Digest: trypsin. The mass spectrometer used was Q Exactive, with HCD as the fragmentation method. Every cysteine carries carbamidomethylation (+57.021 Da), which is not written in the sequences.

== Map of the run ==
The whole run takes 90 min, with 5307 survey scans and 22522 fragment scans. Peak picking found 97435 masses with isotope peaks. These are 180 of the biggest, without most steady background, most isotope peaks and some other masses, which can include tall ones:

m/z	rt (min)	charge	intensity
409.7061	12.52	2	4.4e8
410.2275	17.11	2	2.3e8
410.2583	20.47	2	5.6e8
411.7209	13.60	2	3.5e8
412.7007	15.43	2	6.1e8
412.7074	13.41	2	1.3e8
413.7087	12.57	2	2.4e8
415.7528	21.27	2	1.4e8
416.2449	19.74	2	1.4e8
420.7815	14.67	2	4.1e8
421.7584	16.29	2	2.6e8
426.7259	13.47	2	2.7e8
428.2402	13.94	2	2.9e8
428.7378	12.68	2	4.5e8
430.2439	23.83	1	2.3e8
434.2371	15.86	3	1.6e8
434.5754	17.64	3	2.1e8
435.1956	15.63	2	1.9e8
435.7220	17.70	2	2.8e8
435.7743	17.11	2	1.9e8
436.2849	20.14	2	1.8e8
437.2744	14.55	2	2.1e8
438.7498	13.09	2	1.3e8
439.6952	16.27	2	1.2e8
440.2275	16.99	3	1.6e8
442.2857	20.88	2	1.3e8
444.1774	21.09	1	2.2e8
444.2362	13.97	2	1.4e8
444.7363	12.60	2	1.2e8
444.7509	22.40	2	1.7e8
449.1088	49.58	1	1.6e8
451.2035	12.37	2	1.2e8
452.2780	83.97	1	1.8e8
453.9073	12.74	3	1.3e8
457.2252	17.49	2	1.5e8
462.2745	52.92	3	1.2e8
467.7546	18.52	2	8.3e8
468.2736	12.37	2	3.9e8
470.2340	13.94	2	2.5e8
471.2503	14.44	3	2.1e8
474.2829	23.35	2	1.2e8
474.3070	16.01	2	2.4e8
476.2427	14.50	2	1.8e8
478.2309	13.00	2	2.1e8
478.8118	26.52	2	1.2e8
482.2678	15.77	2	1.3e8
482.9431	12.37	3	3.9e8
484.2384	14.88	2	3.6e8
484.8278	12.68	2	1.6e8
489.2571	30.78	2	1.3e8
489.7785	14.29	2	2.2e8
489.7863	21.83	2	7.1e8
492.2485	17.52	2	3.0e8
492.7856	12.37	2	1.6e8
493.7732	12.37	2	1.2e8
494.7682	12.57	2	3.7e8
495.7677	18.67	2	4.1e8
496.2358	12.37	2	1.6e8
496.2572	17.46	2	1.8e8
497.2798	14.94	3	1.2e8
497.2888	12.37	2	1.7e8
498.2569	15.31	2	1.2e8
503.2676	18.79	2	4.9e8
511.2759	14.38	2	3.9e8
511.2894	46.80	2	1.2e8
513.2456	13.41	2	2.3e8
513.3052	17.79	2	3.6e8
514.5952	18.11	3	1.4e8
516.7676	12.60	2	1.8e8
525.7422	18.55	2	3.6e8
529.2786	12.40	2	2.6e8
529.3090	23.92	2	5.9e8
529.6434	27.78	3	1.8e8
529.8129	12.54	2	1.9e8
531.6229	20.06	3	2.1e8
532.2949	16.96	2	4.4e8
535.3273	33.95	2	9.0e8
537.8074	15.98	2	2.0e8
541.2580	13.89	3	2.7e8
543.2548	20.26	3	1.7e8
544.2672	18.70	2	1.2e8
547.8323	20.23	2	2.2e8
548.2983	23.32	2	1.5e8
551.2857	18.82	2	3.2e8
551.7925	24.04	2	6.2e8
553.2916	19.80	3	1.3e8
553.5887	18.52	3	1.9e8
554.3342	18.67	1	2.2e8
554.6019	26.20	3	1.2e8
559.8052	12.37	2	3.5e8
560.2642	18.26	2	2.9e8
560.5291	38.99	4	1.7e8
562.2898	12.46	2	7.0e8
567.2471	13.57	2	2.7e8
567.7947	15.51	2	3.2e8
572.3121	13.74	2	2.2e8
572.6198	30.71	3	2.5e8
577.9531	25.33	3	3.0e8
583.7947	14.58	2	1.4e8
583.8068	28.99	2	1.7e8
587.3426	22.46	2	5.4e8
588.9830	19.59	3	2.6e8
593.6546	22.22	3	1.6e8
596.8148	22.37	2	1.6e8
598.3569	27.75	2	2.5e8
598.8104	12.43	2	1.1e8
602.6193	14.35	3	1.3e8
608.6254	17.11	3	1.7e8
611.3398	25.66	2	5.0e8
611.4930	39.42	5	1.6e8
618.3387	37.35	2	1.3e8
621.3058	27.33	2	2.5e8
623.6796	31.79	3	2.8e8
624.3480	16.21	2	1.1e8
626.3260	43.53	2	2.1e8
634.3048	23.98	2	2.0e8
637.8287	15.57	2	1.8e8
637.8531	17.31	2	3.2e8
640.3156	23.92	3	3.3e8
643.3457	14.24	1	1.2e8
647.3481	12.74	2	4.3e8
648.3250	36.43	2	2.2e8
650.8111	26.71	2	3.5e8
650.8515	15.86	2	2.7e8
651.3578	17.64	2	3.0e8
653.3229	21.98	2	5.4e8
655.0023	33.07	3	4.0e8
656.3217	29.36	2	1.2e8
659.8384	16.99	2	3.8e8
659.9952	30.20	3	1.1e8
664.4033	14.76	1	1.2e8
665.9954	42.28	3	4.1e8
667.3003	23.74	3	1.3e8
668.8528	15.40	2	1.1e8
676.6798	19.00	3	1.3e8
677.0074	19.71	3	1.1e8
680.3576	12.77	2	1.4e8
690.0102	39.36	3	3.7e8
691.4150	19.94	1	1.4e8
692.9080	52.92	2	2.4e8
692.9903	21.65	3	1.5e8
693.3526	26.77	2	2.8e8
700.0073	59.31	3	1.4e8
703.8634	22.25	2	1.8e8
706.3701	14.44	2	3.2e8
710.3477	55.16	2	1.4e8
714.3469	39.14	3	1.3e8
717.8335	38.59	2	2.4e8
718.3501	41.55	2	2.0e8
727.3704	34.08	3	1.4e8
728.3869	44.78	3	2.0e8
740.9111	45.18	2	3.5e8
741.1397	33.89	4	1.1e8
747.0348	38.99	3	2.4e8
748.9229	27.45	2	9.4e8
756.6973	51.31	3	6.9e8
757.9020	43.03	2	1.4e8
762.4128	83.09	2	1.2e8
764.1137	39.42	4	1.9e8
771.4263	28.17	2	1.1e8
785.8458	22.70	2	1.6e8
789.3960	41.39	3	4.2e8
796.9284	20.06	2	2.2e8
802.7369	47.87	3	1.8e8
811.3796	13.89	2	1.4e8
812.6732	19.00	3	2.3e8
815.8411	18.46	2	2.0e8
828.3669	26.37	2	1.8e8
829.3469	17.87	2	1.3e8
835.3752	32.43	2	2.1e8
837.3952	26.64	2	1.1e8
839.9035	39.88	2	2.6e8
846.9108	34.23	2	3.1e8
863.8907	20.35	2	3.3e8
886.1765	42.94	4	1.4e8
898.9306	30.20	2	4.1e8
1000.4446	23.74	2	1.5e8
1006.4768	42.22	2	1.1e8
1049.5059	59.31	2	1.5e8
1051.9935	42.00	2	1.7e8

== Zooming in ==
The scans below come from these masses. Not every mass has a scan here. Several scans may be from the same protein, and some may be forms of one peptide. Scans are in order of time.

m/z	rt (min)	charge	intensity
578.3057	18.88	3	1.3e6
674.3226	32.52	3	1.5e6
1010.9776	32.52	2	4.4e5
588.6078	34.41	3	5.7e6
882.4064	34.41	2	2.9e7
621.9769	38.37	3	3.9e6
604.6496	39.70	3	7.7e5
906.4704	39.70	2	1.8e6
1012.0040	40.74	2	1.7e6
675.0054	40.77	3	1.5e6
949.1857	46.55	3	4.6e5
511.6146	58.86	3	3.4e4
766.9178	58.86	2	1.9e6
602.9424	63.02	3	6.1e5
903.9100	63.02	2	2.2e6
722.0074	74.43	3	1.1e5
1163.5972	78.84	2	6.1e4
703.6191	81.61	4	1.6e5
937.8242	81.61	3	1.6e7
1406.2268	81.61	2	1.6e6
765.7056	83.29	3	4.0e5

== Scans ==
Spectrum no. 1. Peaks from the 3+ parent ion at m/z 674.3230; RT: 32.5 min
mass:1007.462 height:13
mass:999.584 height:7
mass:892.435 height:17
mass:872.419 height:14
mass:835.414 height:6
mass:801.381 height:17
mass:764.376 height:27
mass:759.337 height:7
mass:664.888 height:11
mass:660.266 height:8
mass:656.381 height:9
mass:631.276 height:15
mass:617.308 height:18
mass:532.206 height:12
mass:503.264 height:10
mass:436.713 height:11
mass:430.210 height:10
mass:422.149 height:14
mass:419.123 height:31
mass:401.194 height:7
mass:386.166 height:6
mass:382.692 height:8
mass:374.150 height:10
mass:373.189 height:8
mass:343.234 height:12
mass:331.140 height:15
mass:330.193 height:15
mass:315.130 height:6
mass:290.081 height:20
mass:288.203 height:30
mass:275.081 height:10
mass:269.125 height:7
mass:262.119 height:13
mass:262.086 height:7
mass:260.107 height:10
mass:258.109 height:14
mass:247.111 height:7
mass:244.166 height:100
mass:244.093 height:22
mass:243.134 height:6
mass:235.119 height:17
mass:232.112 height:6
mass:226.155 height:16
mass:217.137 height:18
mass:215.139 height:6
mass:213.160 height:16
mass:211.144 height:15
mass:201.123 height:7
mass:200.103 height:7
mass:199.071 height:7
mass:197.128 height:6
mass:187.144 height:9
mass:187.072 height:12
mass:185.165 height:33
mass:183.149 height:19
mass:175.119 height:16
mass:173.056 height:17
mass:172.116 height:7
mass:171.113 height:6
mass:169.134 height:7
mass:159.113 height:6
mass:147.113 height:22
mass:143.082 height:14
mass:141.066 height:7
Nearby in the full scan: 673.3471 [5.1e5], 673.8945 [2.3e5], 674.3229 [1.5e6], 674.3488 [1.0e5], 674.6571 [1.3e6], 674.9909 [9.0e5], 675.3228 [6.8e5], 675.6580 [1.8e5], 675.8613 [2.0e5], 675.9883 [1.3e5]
Proposed sequence: IVCEELGAAADGAFNCVPK
Confidence: 99%
Annotated peaks: {"147.113": "y1", "185.165": "a2", "200.103": "internal-GAA", "213.160": "b2", "226.155": "y2-H2O", "244.093": "internal-ADG", "244.166": "y2", "258.109": "internal-AAD", "315.130": "internal-AADG", "343.234": "y3", "373.189": "b3", "374.150": "internal-NCV", "382.692": "y6^2+", "419.123": "internal-CEE", "422.149": "internal-FNC", "503.264": "y4", "532.206": "internal-CEEL", "617.308": "y5", "631.276": "b5", "764.376": "y6", "801.381": "b7", "835.414": "y7", "872.419": "b8", "892.435": "y8", "1007.462": "y9"}

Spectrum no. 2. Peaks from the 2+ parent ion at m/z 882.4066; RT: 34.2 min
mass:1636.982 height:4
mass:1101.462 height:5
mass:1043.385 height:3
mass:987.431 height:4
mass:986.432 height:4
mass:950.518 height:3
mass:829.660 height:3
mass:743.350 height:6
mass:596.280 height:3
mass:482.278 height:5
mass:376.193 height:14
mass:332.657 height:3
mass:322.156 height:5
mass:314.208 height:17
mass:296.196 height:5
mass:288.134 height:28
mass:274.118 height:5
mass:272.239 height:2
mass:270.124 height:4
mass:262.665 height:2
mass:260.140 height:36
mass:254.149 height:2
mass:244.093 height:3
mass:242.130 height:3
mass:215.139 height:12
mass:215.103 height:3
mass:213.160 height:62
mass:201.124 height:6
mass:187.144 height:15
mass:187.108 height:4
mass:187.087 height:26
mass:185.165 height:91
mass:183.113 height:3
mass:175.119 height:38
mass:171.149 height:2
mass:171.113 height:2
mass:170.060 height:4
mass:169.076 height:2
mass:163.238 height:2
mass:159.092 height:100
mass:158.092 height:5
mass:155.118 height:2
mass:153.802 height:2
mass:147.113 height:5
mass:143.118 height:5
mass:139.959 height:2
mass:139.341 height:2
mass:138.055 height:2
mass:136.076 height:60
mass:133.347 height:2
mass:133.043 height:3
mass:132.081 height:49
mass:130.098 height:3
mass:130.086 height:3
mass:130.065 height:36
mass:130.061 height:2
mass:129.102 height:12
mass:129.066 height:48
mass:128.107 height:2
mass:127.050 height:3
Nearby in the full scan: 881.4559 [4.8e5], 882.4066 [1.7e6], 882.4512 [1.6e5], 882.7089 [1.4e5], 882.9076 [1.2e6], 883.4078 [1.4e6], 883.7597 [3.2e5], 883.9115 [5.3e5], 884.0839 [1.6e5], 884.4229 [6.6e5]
Proposed sequence: LVTWYDNEFGYSNR
Confidence: 99%
Annotated peaks: {"136.076": "imm(Y)", "158.092": "y1-NH3", "159.092": "imm(W)", "175.119": "y1", "183.113": "internal-VT-H2O", "185.165": "a2", "201.124": "internal-VT", "213.160": "b2", "244.093": "internal-NE", "260.140": "internal-TW-CO", "270.124": "internal-TW-H2O", "288.134": "internal-TW", "296.196": "b3-H2O", "314.208": "b3", "376.193": "y3", "482.278": "b4-H2O", "596.280": "y5", "743.350": "y6", "986.432": "y8", "987.431": "y8 iso1", "1101.462": "y9"}

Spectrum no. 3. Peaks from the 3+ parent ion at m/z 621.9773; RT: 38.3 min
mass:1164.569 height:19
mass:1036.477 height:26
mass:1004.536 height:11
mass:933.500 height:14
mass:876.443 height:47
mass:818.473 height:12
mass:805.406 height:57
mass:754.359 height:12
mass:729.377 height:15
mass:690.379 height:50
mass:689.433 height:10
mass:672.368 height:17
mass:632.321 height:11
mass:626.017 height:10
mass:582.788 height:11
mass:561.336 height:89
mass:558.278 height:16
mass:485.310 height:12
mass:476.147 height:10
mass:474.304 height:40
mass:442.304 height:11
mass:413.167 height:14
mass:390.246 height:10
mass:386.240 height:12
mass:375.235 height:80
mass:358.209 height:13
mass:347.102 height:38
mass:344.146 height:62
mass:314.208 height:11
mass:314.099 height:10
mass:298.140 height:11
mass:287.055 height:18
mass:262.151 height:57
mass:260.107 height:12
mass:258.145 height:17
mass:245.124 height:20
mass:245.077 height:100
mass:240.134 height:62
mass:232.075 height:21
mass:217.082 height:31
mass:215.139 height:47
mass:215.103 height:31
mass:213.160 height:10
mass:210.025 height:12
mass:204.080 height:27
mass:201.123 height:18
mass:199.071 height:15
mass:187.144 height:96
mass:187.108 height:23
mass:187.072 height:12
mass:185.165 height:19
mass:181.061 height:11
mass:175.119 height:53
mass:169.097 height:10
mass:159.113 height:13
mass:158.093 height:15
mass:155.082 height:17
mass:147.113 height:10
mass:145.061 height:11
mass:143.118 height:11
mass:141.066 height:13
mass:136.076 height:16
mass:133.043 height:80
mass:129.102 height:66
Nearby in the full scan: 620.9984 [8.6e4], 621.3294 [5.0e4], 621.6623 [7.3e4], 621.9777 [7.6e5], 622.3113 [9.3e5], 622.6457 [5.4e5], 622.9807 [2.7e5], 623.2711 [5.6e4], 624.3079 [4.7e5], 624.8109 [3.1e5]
Proposed sequence: [Carbamyl]-KTLVDEVCADESVLSR
Confidence: 80%
Annotated peaks: {"133.043": "imm(C(cam))", "158.093": "y1-NH3", "175.119": "y1", "245.124": "y2-NH3", "262.151": "y2", "314.208": "internal-TLV", "344.146": "internal-VDE", "347.102": "internal-CAD", "358.209": "y3-NH3", "375.235": "y3", "386.240": "b3", "474.304": "y4", "476.147": "internal-CADE", "485.310": "b4", "561.336": "y5", "672.368": "y6-H2O", "690.379": "y6", "729.377": "b6", "805.406": "y7", "876.443": "y8", "1036.477": "y9"}

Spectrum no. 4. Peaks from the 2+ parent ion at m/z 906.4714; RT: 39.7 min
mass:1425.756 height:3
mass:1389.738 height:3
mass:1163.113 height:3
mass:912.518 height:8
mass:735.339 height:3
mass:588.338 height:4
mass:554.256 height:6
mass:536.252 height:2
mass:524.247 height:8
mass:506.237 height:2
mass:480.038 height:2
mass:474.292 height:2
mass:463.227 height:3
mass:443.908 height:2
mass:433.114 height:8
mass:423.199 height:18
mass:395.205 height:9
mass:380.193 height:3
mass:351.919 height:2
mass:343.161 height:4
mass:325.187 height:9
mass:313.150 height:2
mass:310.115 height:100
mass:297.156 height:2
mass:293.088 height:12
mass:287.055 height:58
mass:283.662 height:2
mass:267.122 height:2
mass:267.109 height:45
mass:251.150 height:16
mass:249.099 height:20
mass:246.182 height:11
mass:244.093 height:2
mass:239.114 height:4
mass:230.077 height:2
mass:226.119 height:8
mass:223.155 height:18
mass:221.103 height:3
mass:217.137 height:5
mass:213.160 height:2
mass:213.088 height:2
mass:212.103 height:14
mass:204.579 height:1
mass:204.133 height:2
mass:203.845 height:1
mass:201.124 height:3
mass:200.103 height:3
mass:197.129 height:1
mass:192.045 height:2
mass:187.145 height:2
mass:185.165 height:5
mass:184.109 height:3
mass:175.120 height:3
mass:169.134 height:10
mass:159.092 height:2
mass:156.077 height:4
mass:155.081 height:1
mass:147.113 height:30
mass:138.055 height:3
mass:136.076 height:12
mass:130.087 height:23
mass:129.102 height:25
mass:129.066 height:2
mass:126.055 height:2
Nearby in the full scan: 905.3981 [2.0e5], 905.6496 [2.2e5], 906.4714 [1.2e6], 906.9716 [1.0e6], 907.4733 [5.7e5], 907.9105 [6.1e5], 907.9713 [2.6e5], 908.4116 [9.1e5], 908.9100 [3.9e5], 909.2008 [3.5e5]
Proposed sequence: [Carbamyl]-EHITQTFPNINDLVK
Confidence: 85%
Annotated peaks: {"129.102": "y1-H2O", "130.087": "y1-NH3", "147.113": "y1", "246.182": "y2", "310.115": "b2", "325.187": "internal-PNI", "343.161": "internal-IND", "395.205": "a3", "423.199": "b3", "474.292": "y4", "506.237": "b4-H2O", "524.247": "b4", "554.256": "internal-PNIND", "588.338": "y5", "735.339": "b6-H2O", "912.518": "y8", "1389.738": "y12"}

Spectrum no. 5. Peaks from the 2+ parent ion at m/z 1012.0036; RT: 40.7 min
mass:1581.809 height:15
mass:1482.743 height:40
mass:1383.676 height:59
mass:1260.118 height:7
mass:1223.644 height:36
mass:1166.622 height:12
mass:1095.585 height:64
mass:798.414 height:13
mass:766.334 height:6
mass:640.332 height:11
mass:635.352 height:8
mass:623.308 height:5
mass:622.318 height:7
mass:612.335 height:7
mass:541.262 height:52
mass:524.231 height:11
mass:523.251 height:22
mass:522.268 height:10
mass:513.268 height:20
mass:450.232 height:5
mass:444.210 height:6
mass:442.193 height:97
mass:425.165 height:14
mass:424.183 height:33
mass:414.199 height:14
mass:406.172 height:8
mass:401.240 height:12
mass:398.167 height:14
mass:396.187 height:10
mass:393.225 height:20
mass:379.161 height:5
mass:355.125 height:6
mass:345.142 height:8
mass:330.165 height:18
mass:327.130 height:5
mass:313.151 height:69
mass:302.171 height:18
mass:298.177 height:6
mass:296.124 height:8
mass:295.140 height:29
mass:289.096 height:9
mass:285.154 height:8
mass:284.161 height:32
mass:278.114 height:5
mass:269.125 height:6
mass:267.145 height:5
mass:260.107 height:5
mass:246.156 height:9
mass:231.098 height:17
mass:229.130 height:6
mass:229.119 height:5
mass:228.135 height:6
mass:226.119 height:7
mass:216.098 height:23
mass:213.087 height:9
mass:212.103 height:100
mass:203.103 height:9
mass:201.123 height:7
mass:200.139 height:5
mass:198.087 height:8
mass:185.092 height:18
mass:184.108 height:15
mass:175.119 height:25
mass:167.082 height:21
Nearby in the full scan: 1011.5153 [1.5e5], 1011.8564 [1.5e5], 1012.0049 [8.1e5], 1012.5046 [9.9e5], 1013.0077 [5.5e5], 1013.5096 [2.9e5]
Proposed sequence: PNTEVVCGAPSIYLEFAR
Confidence: 95%
Alternatives: NPTEVVCGAPSIYLEFAR 5%
The order of two neighbouring residues is in doubt.
Annotated peaks for the first candidate: {"167.082": "internal-PS-H2O", "175.119": "y1", "184.108": "a2", "185.092": "internal-PS", "198.087": "internal-NT-H2O", "201.123": "internal-SI", "203.103": "internal-TE-CO", "212.103": "b2", "213.087": "internal-TE-H2O", "216.098": "internal-NT", "226.119": "internal-GAP", "229.119": "internal-EV", "229.130": "y2-NH3", "231.098": "internal-TE", "246.156": "y2", "260.107": "internal-VC", "285.154": "a3", "289.096": "internal-CGA", "295.140": "b3-H2O", "296.124": "b3-NH3", "298.177": "internal-PSI", "313.151": "b3", "327.130": "internal-NTE-H2O", "330.165": "internal-TEV", "345.142": "internal-NTE", "393.225": "y3", "414.199": "a4", "424.183": "b4-H2O", "425.165": "b4-NH3", "442.193": "b4", "444.210": "internal-NTEV", "513.268": "a5", "522.268": "y4", "523.251": "b5-H2O", "524.231": "b5-NH3", "541.262": "b5", "612.335": "a6", "622.318": "b6-H2O", "623.308": "b6-NH3", "635.352": "y5", "640.332": "b6", "798.414": "y6", "1095.585": "y9", "1166.622": "y10", "1223.644": "y11", "1383.676": "y12", "1482.743": "y13", "1581.809": "y14"}

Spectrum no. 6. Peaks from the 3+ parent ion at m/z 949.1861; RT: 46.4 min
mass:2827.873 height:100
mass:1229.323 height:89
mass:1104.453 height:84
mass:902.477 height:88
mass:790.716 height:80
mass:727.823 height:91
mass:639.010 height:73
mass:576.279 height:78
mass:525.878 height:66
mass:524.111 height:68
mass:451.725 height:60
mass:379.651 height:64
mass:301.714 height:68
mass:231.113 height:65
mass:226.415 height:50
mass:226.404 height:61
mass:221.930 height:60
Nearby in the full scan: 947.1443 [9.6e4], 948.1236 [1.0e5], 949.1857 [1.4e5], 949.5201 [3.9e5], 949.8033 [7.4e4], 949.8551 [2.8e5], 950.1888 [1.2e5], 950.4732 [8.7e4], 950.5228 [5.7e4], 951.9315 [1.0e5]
Proposed sequence: no reliable match

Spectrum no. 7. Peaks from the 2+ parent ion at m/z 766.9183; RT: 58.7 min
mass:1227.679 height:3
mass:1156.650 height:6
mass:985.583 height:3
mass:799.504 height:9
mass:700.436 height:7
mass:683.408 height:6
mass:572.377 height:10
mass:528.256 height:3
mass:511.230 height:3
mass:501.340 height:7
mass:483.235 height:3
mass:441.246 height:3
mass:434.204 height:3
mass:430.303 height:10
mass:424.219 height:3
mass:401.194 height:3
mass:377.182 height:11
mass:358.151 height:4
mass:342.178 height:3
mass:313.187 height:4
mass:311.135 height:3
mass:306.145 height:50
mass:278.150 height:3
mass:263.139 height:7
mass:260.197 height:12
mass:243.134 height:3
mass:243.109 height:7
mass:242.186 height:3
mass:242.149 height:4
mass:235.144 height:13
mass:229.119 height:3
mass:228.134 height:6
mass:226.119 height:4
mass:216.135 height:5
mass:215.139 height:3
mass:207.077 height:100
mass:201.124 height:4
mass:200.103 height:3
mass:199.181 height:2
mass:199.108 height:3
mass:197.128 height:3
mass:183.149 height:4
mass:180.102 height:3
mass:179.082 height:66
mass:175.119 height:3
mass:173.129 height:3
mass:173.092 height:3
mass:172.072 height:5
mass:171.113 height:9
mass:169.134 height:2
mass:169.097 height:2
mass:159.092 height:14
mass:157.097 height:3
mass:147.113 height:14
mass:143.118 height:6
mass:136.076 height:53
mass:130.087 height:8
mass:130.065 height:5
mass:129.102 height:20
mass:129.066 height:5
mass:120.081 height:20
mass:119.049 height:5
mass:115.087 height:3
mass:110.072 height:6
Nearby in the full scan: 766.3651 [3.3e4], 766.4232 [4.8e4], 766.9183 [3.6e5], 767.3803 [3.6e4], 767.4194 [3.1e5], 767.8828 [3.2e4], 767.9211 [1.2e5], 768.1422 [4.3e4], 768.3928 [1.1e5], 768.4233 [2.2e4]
Proposed sequence: [Carbamyl]-YVAGNWVQAAGLLK
Confidence: 90%
Annotated peaks: {"129.066": "internal-AG", "129.102": "y1-H2O", "130.087": "y1-NH3", "136.076": "imm(Y)", "143.118": "internal-VA-CO", "147.113": "y1", "159.092": "imm(W)", "171.113": "internal-VA", "172.072": "internal-GN", "179.082": "a1", "200.103": "internal-QA", "207.077": "b1", "228.134": "internal-VQ", "242.149": "internal-AGL", "242.186": "y2-H2O", "243.109": "internal-AGN", "260.197": "y2", "278.150": "a2", "306.145": "b2", "313.187": "internal-AAGL", "342.178": "internal-VAGN", "358.151": "internal-GNW", "377.182": "b3", "430.303": "y4", "434.204": "b4", "501.340": "y5", "528.256": "internal-NWVQ", "572.377": "y6", "683.408": "y7-NH3", "700.436": "y7", "799.504": "y8", "985.583": "y9", "1156.650": "y11", "1227.679": "y12"}

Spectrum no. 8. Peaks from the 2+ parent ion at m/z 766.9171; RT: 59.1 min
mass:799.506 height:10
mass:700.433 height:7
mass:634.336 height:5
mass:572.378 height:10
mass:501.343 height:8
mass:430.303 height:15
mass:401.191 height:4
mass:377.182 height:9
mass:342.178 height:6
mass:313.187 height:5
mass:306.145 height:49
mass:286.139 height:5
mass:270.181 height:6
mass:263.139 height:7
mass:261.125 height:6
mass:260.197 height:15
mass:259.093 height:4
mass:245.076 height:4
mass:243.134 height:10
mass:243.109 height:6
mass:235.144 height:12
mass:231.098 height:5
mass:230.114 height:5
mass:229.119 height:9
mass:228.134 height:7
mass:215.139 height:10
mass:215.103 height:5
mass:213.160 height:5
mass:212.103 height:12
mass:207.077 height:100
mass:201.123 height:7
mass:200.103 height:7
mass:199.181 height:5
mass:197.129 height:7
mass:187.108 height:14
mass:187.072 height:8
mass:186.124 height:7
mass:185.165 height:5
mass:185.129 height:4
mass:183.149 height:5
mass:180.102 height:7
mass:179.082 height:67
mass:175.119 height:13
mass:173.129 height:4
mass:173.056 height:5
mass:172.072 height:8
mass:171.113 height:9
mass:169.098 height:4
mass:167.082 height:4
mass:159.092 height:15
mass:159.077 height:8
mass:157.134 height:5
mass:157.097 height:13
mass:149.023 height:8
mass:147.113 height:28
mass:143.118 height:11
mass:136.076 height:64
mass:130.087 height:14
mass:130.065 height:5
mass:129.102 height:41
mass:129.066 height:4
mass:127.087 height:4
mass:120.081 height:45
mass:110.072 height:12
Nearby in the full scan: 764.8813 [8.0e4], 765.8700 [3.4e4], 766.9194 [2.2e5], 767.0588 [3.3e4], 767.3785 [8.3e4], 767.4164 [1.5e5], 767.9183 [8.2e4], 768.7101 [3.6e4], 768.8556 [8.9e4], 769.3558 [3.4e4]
The same precursor as scan 7 and at about the same time. Recurring here: scan 7's b3, y1, y2, y4, y5, y6, y7 and y8.
Proposed sequence: [Carbamyl]-YVAGNWVQAAGLLK
Confidence: 90%
Annotated peaks: {"129.066": "internal-AG", "129.102": "y1-H2O", "130.087": "y1-NH3", "136.076": "imm(Y)", "143.118": "internal-VA-CO", "147.113": "y1", "159.092": "imm(W)", "171.113": "internal-VA", "172.072": "internal-GN", "179.082": "a1", "200.103": "internal-QA", "207.077": "b1", "228.134": "internal-VQ", "243.109": "internal-AGN", "260.197": "y2", "306.145": "b2", "313.187": "internal-AAGL", "342.178": "internal-VAGN", "377.182": "b3", "430.303": "y4", "501.343": "y5", "572.378": "y6", "700.433": "y7", "799.506": "y8"}

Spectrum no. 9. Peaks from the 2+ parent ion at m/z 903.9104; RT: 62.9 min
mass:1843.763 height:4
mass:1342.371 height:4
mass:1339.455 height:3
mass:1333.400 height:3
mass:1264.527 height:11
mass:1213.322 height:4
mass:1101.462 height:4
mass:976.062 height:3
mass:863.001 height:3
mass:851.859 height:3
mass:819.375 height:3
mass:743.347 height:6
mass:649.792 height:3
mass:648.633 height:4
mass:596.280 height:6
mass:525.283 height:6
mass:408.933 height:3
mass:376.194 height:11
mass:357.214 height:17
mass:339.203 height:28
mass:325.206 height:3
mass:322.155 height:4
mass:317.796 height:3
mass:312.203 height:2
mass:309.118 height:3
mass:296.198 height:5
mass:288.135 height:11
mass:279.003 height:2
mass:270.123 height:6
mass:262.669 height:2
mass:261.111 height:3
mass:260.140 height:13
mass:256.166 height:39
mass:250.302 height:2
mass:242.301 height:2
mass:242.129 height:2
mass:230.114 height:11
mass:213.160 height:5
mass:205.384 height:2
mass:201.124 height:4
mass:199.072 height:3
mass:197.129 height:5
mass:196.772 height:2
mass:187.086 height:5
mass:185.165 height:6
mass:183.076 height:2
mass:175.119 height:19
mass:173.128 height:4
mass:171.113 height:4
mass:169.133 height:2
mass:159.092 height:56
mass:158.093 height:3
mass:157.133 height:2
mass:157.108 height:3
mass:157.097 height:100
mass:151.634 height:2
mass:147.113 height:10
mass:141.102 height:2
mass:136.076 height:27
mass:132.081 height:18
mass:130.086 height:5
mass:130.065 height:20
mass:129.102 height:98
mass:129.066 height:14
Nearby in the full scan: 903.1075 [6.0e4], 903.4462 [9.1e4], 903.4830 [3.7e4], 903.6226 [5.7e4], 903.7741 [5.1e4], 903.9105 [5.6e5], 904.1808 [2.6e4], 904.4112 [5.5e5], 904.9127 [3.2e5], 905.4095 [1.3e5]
Relative to scan 2, the neutral mass is about 43.01 Da heavier. The peaks in common include that scan's y1, y3, y5, y6 and y9. Shifted by that mass: that scan's b2 to 256.166, b3 to 357.214.
Proposed sequence: [Carbamyl]-LVTWYDNEFGYSNR
Confidence: 90%
Annotated peaks: {"129.102": "a1", "136.076": "imm(Y)", "157.097": "b1", "157.108": "y1-H2O", "158.093": "y1-NH3", "159.092": "imm(W)", "173.128": "internal-VT-CO", "175.119": "y1", "201.124": "internal-VT", "256.166": "b2", "260.140": "internal-TW-CO", "270.123": "internal-TW-H2O", "288.135": "internal-TW", "339.203": "b3-H2O", "357.214": "b3", "376.194": "y3", "525.283": "b4-H2O", "596.280": "y5", "743.347": "y6", "1101.462": "y9", "1264.527": "y10"}

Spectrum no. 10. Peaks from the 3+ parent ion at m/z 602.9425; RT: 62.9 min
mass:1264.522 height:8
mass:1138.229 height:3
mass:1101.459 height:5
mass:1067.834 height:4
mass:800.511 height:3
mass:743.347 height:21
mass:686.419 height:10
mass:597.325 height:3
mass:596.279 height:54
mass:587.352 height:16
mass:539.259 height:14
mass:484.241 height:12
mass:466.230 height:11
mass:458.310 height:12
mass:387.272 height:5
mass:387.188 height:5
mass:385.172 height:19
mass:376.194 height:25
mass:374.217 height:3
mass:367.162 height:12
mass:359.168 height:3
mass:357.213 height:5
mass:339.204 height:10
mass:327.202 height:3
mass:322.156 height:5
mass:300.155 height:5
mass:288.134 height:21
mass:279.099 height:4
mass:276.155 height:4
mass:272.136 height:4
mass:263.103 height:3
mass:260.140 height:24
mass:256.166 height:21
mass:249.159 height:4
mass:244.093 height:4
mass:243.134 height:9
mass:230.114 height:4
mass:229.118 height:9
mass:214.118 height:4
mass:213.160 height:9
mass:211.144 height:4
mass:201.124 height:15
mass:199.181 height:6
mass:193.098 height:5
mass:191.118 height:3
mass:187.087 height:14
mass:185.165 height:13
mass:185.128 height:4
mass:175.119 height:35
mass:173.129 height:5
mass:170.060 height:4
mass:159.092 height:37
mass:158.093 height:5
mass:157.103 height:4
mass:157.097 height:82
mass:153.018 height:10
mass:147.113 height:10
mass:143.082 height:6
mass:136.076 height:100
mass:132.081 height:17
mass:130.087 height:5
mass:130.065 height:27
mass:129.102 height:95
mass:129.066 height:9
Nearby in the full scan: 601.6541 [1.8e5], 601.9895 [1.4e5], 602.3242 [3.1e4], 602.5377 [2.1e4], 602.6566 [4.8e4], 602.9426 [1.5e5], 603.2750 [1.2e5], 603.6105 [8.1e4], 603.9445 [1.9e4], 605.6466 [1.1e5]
The same neutral mass as scan 9, at another charge and at about the same time. The peaks in common include scan 9's b2, b3, y1, y3, y5, y6, y9 and y10.
Proposed sequence: [Carbamyl]-LVTWYDNEFGYSNR
Confidence: 85%
Annotated peaks: {"129.102": "a1", "136.076": "imm(Y)", "157.097": "b1", "158.093": "y1-NH3", "159.092": "imm(W)", "173.129": "internal-VT-CO", "175.119": "y1", "201.124": "internal-VT", "244.093": "internal-NE", "256.166": "b2", "260.140": "internal-TW-CO", "272.136": "y2-NH3", "279.099": "internal-YD", "288.134": "internal-TW", "339.204": "b3-H2O", "357.213": "b3", "359.168": "y3-NH3", "376.194": "y3", "539.259": "y4", "596.279": "y5", "743.347": "y6", "1101.459": "y9", "1264.522": "y10"}

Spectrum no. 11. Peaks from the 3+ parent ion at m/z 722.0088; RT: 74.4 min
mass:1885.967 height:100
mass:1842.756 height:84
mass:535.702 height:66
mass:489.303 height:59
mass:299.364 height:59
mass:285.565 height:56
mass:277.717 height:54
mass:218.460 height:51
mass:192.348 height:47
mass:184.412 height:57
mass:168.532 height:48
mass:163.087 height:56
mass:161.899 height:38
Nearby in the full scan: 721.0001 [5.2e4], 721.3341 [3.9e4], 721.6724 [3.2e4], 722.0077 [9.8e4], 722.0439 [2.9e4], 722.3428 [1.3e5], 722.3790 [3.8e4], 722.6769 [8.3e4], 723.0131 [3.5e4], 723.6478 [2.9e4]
Proposed sequence: EEQYEHLDELEM[Oxidation]LKVDK
Confidence: 25%
Annotated peaks: {"489.303": "y4"}

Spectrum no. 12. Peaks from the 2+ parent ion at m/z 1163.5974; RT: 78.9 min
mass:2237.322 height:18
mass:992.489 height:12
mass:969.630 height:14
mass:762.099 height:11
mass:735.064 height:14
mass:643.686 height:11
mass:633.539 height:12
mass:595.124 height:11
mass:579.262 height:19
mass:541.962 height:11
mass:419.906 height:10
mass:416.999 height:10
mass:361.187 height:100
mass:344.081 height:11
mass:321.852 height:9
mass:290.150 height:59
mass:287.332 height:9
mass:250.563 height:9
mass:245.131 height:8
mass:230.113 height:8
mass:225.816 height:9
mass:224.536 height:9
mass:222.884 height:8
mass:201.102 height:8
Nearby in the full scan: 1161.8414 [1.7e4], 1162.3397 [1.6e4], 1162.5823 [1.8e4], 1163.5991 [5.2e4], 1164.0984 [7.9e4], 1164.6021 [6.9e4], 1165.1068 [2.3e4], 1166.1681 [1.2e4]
Proposed sequence: [Carbamyl]-VFAMSSTLISVQENVLCSAVK
Confidence: 40%
Annotated peaks: {"290.150": "b2", "361.187": "b3", "579.262": "b5"}

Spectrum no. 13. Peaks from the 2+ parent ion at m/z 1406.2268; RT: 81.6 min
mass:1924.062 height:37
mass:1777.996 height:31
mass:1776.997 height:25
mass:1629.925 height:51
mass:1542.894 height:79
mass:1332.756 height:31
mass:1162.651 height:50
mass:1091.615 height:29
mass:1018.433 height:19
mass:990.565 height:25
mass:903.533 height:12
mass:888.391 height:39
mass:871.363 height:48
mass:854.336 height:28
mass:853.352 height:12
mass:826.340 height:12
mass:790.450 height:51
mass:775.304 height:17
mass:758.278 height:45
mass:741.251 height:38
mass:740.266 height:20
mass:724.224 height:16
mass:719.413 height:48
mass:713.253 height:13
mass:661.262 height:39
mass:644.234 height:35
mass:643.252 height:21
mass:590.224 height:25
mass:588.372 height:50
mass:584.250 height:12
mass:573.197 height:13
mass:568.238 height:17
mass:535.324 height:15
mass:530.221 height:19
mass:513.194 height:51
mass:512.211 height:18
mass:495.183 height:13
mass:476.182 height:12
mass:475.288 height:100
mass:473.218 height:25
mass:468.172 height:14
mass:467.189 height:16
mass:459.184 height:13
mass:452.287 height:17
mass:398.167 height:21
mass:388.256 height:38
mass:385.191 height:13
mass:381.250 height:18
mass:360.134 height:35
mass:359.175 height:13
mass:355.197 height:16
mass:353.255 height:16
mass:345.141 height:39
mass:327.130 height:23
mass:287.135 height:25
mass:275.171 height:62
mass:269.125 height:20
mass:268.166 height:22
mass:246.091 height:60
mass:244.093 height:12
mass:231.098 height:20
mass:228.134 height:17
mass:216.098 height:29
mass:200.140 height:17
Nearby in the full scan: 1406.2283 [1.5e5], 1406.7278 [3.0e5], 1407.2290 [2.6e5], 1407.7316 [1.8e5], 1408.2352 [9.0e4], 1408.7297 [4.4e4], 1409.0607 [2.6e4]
Proposed sequence: ANTENMNIFFSPLGIATSLAMLSLGAK
Confidence: 99%
Annotated peaks: {"200.140": "y2-H2O", "216.098": "internal-NT", "228.134": "internal-NI", "231.098": "internal-TE", "244.093": "internal-EN", "246.091": "internal-NM", "268.166": "internal-PLG", "269.125": "b3-H2O", "275.171": "y3", "287.135": "b3", "327.130": "internal-NTE-H2O", "345.141": "internal-NTE", "355.197": "internal-SPLG", "359.175": "internal-MNI", "360.134": "internal-NMN", "381.250": "internal-PLGI", "388.256": "y4", "398.167": "b4-H2O", "452.287": "internal-PLGIA", "459.184": "internal-NTEN", "473.218": "internal-NMNI", "475.288": "y5", "476.182": "internal-TENM", "512.211": "b5-H2O", "513.194": "b5-NH3", "530.221": "b5", "588.372": "y6", "643.252": "b6-H2O", "644.234": "b6-NH3", "661.262": "b6", "719.413": "y7", "758.278": "b7-NH3", "775.304": "b7", "790.450": "y8", "871.363": "b8-NH3", "888.391": "b8", "903.533": "y9", "990.565": "y10", "1018.433": "b9-NH3", "1091.615": "y11", "1162.651": "y12", "1332.756": "y14", "1542.894": "y16", "1629.925": "y17", "1776.997": "y18", "1777.996": "y18 iso1", "1924.062": "y19"}

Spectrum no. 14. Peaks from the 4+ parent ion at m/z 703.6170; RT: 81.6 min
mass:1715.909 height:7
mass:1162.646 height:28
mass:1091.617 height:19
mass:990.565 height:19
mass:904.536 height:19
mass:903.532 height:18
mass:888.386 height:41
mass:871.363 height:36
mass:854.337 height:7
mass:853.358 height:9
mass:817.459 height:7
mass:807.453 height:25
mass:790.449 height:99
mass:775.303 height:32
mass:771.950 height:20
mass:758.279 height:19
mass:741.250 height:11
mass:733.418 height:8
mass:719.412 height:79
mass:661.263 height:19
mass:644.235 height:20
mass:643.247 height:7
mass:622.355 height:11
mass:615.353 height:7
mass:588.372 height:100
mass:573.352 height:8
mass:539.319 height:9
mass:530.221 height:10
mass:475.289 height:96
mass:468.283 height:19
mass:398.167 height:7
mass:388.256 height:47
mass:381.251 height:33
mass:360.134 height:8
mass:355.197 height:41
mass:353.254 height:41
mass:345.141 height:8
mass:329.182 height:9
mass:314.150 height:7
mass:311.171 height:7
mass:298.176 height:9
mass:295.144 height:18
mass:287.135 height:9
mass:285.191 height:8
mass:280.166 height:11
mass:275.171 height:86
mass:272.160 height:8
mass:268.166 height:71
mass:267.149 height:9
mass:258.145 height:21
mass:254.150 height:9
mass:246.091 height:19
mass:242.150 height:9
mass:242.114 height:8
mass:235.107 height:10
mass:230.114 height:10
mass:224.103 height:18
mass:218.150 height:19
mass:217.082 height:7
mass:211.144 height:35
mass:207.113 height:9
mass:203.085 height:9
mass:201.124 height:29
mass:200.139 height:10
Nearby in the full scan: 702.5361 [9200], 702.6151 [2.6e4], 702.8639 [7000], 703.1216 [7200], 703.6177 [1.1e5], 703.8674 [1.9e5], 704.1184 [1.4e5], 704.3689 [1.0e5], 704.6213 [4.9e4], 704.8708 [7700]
Same neutral mass as scan 13, in a different charge state and at about the same time. Shared peaks include that scan's y5, y6, y7, y8, y9, y10, y11 and y12.
Proposed sequence: ANTENMNIFFSPLGIATSLAMLSLGAK
Confidence: 99%
Annotated peaks: {"200.139": "y2-H2O", "201.124": "y2-NH3", "203.085": "internal-AM", "207.113": "internal-FS-CO", "211.144": "internal-PL", "218.150": "y2", "235.107": "internal-FS", "242.150": "internal-GIA", "246.091": "internal-NM", "254.150": "internal-SLA-H2O", "258.145": "y3-NH3", "267.149": "internal-FF-CO", "268.166": "internal-PLG", "272.160": "internal-SLA", "275.171": "y3", "280.166": "internal-SPL-H2O", "287.135": "b3", "295.144": "internal-FF", "298.176": "internal-SPL", "329.182": "internal-SLGA", "345.141": "internal-NTE", "355.197": "internal-SPLG", "360.134": "internal-NMN", "381.251": "internal-PLGI", "388.256": "y4", "398.167": "b4-H2O", "475.289": "y5", "530.221": "b5", "588.372": "y6", "643.247": "b6-H2O", "644.235": "b6-NH3", "661.263": "b6", "719.412": "y7", "758.279": "b7-NH3", "771.950": "y16^2+", "775.303": "b7", "790.449": "y8", "871.363": "b8-NH3", "888.386": "b8", "903.532": "y9", "904.536": "y9 iso1", "990.565": "y10", "1091.617": "y11", "1162.646": "y12"}

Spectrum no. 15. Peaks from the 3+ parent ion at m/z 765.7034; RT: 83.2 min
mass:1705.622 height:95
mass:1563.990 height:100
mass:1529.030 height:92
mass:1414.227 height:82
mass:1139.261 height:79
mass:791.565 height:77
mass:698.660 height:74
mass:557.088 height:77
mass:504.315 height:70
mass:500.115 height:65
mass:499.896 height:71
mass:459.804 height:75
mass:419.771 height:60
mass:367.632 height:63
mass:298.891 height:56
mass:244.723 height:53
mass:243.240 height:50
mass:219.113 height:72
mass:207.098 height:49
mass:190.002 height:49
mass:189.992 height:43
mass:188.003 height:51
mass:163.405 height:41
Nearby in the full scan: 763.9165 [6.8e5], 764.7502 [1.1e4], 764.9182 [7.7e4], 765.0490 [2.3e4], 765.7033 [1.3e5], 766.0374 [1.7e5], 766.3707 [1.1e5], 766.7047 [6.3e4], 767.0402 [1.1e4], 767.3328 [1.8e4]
Proposed sequence: FAVSTFVSVLTEMASSCTGLST
Confidence: 60%
Annotated peaks: {"207.098": "y2", "219.113": "b2"}

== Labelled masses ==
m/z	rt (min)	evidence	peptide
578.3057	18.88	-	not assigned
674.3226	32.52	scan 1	IVCEELGAAADGAFNCVPK
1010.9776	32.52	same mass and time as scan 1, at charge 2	IVCEELGAAADGAFNCVPK
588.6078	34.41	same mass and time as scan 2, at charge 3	LVTWYDNEFGYSNR
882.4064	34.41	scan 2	LVTWYDNEFGYSNR
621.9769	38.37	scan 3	[Carbamyl]-KTLVDEVCADESVLSR (uncertain)
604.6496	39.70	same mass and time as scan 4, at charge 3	[Carbamyl]-EHITQTFPNINDLVK
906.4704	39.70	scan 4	[Carbamyl]-EHITQTFPNINDLVK
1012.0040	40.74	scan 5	PNTEVVCGAPSIYLEFAR
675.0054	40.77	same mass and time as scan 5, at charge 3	PNTEVVCGAPSIYLEFAR
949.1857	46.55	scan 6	not assigned
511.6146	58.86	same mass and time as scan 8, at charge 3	[Carbamyl]-YVAGNWVQAAGLLK
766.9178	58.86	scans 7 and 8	[Carbamyl]-YVAGNWVQAAGLLK
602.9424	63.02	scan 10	[Carbamyl]-LVTWYDNEFGYSNR
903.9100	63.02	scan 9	[Carbamyl]-LVTWYDNEFGYSNR
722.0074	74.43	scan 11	EEQYEHLDELEM[Oxidation]LKVDK (only a guess)
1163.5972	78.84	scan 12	[Carbamyl]-VFAMSSTLISVQENVLCSAVK (only a guess)
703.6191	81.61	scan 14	ANTENMNIFFSPLGIATSLAMLSLGAK
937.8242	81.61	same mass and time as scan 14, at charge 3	ANTENMNIFFSPLGIATSLAMLSLGAK
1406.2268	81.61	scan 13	ANTENMNIFFSPLGIATSLAMLSLGAK
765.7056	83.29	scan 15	FAVSTFVSVLTEMASSCTGLST (uncertain)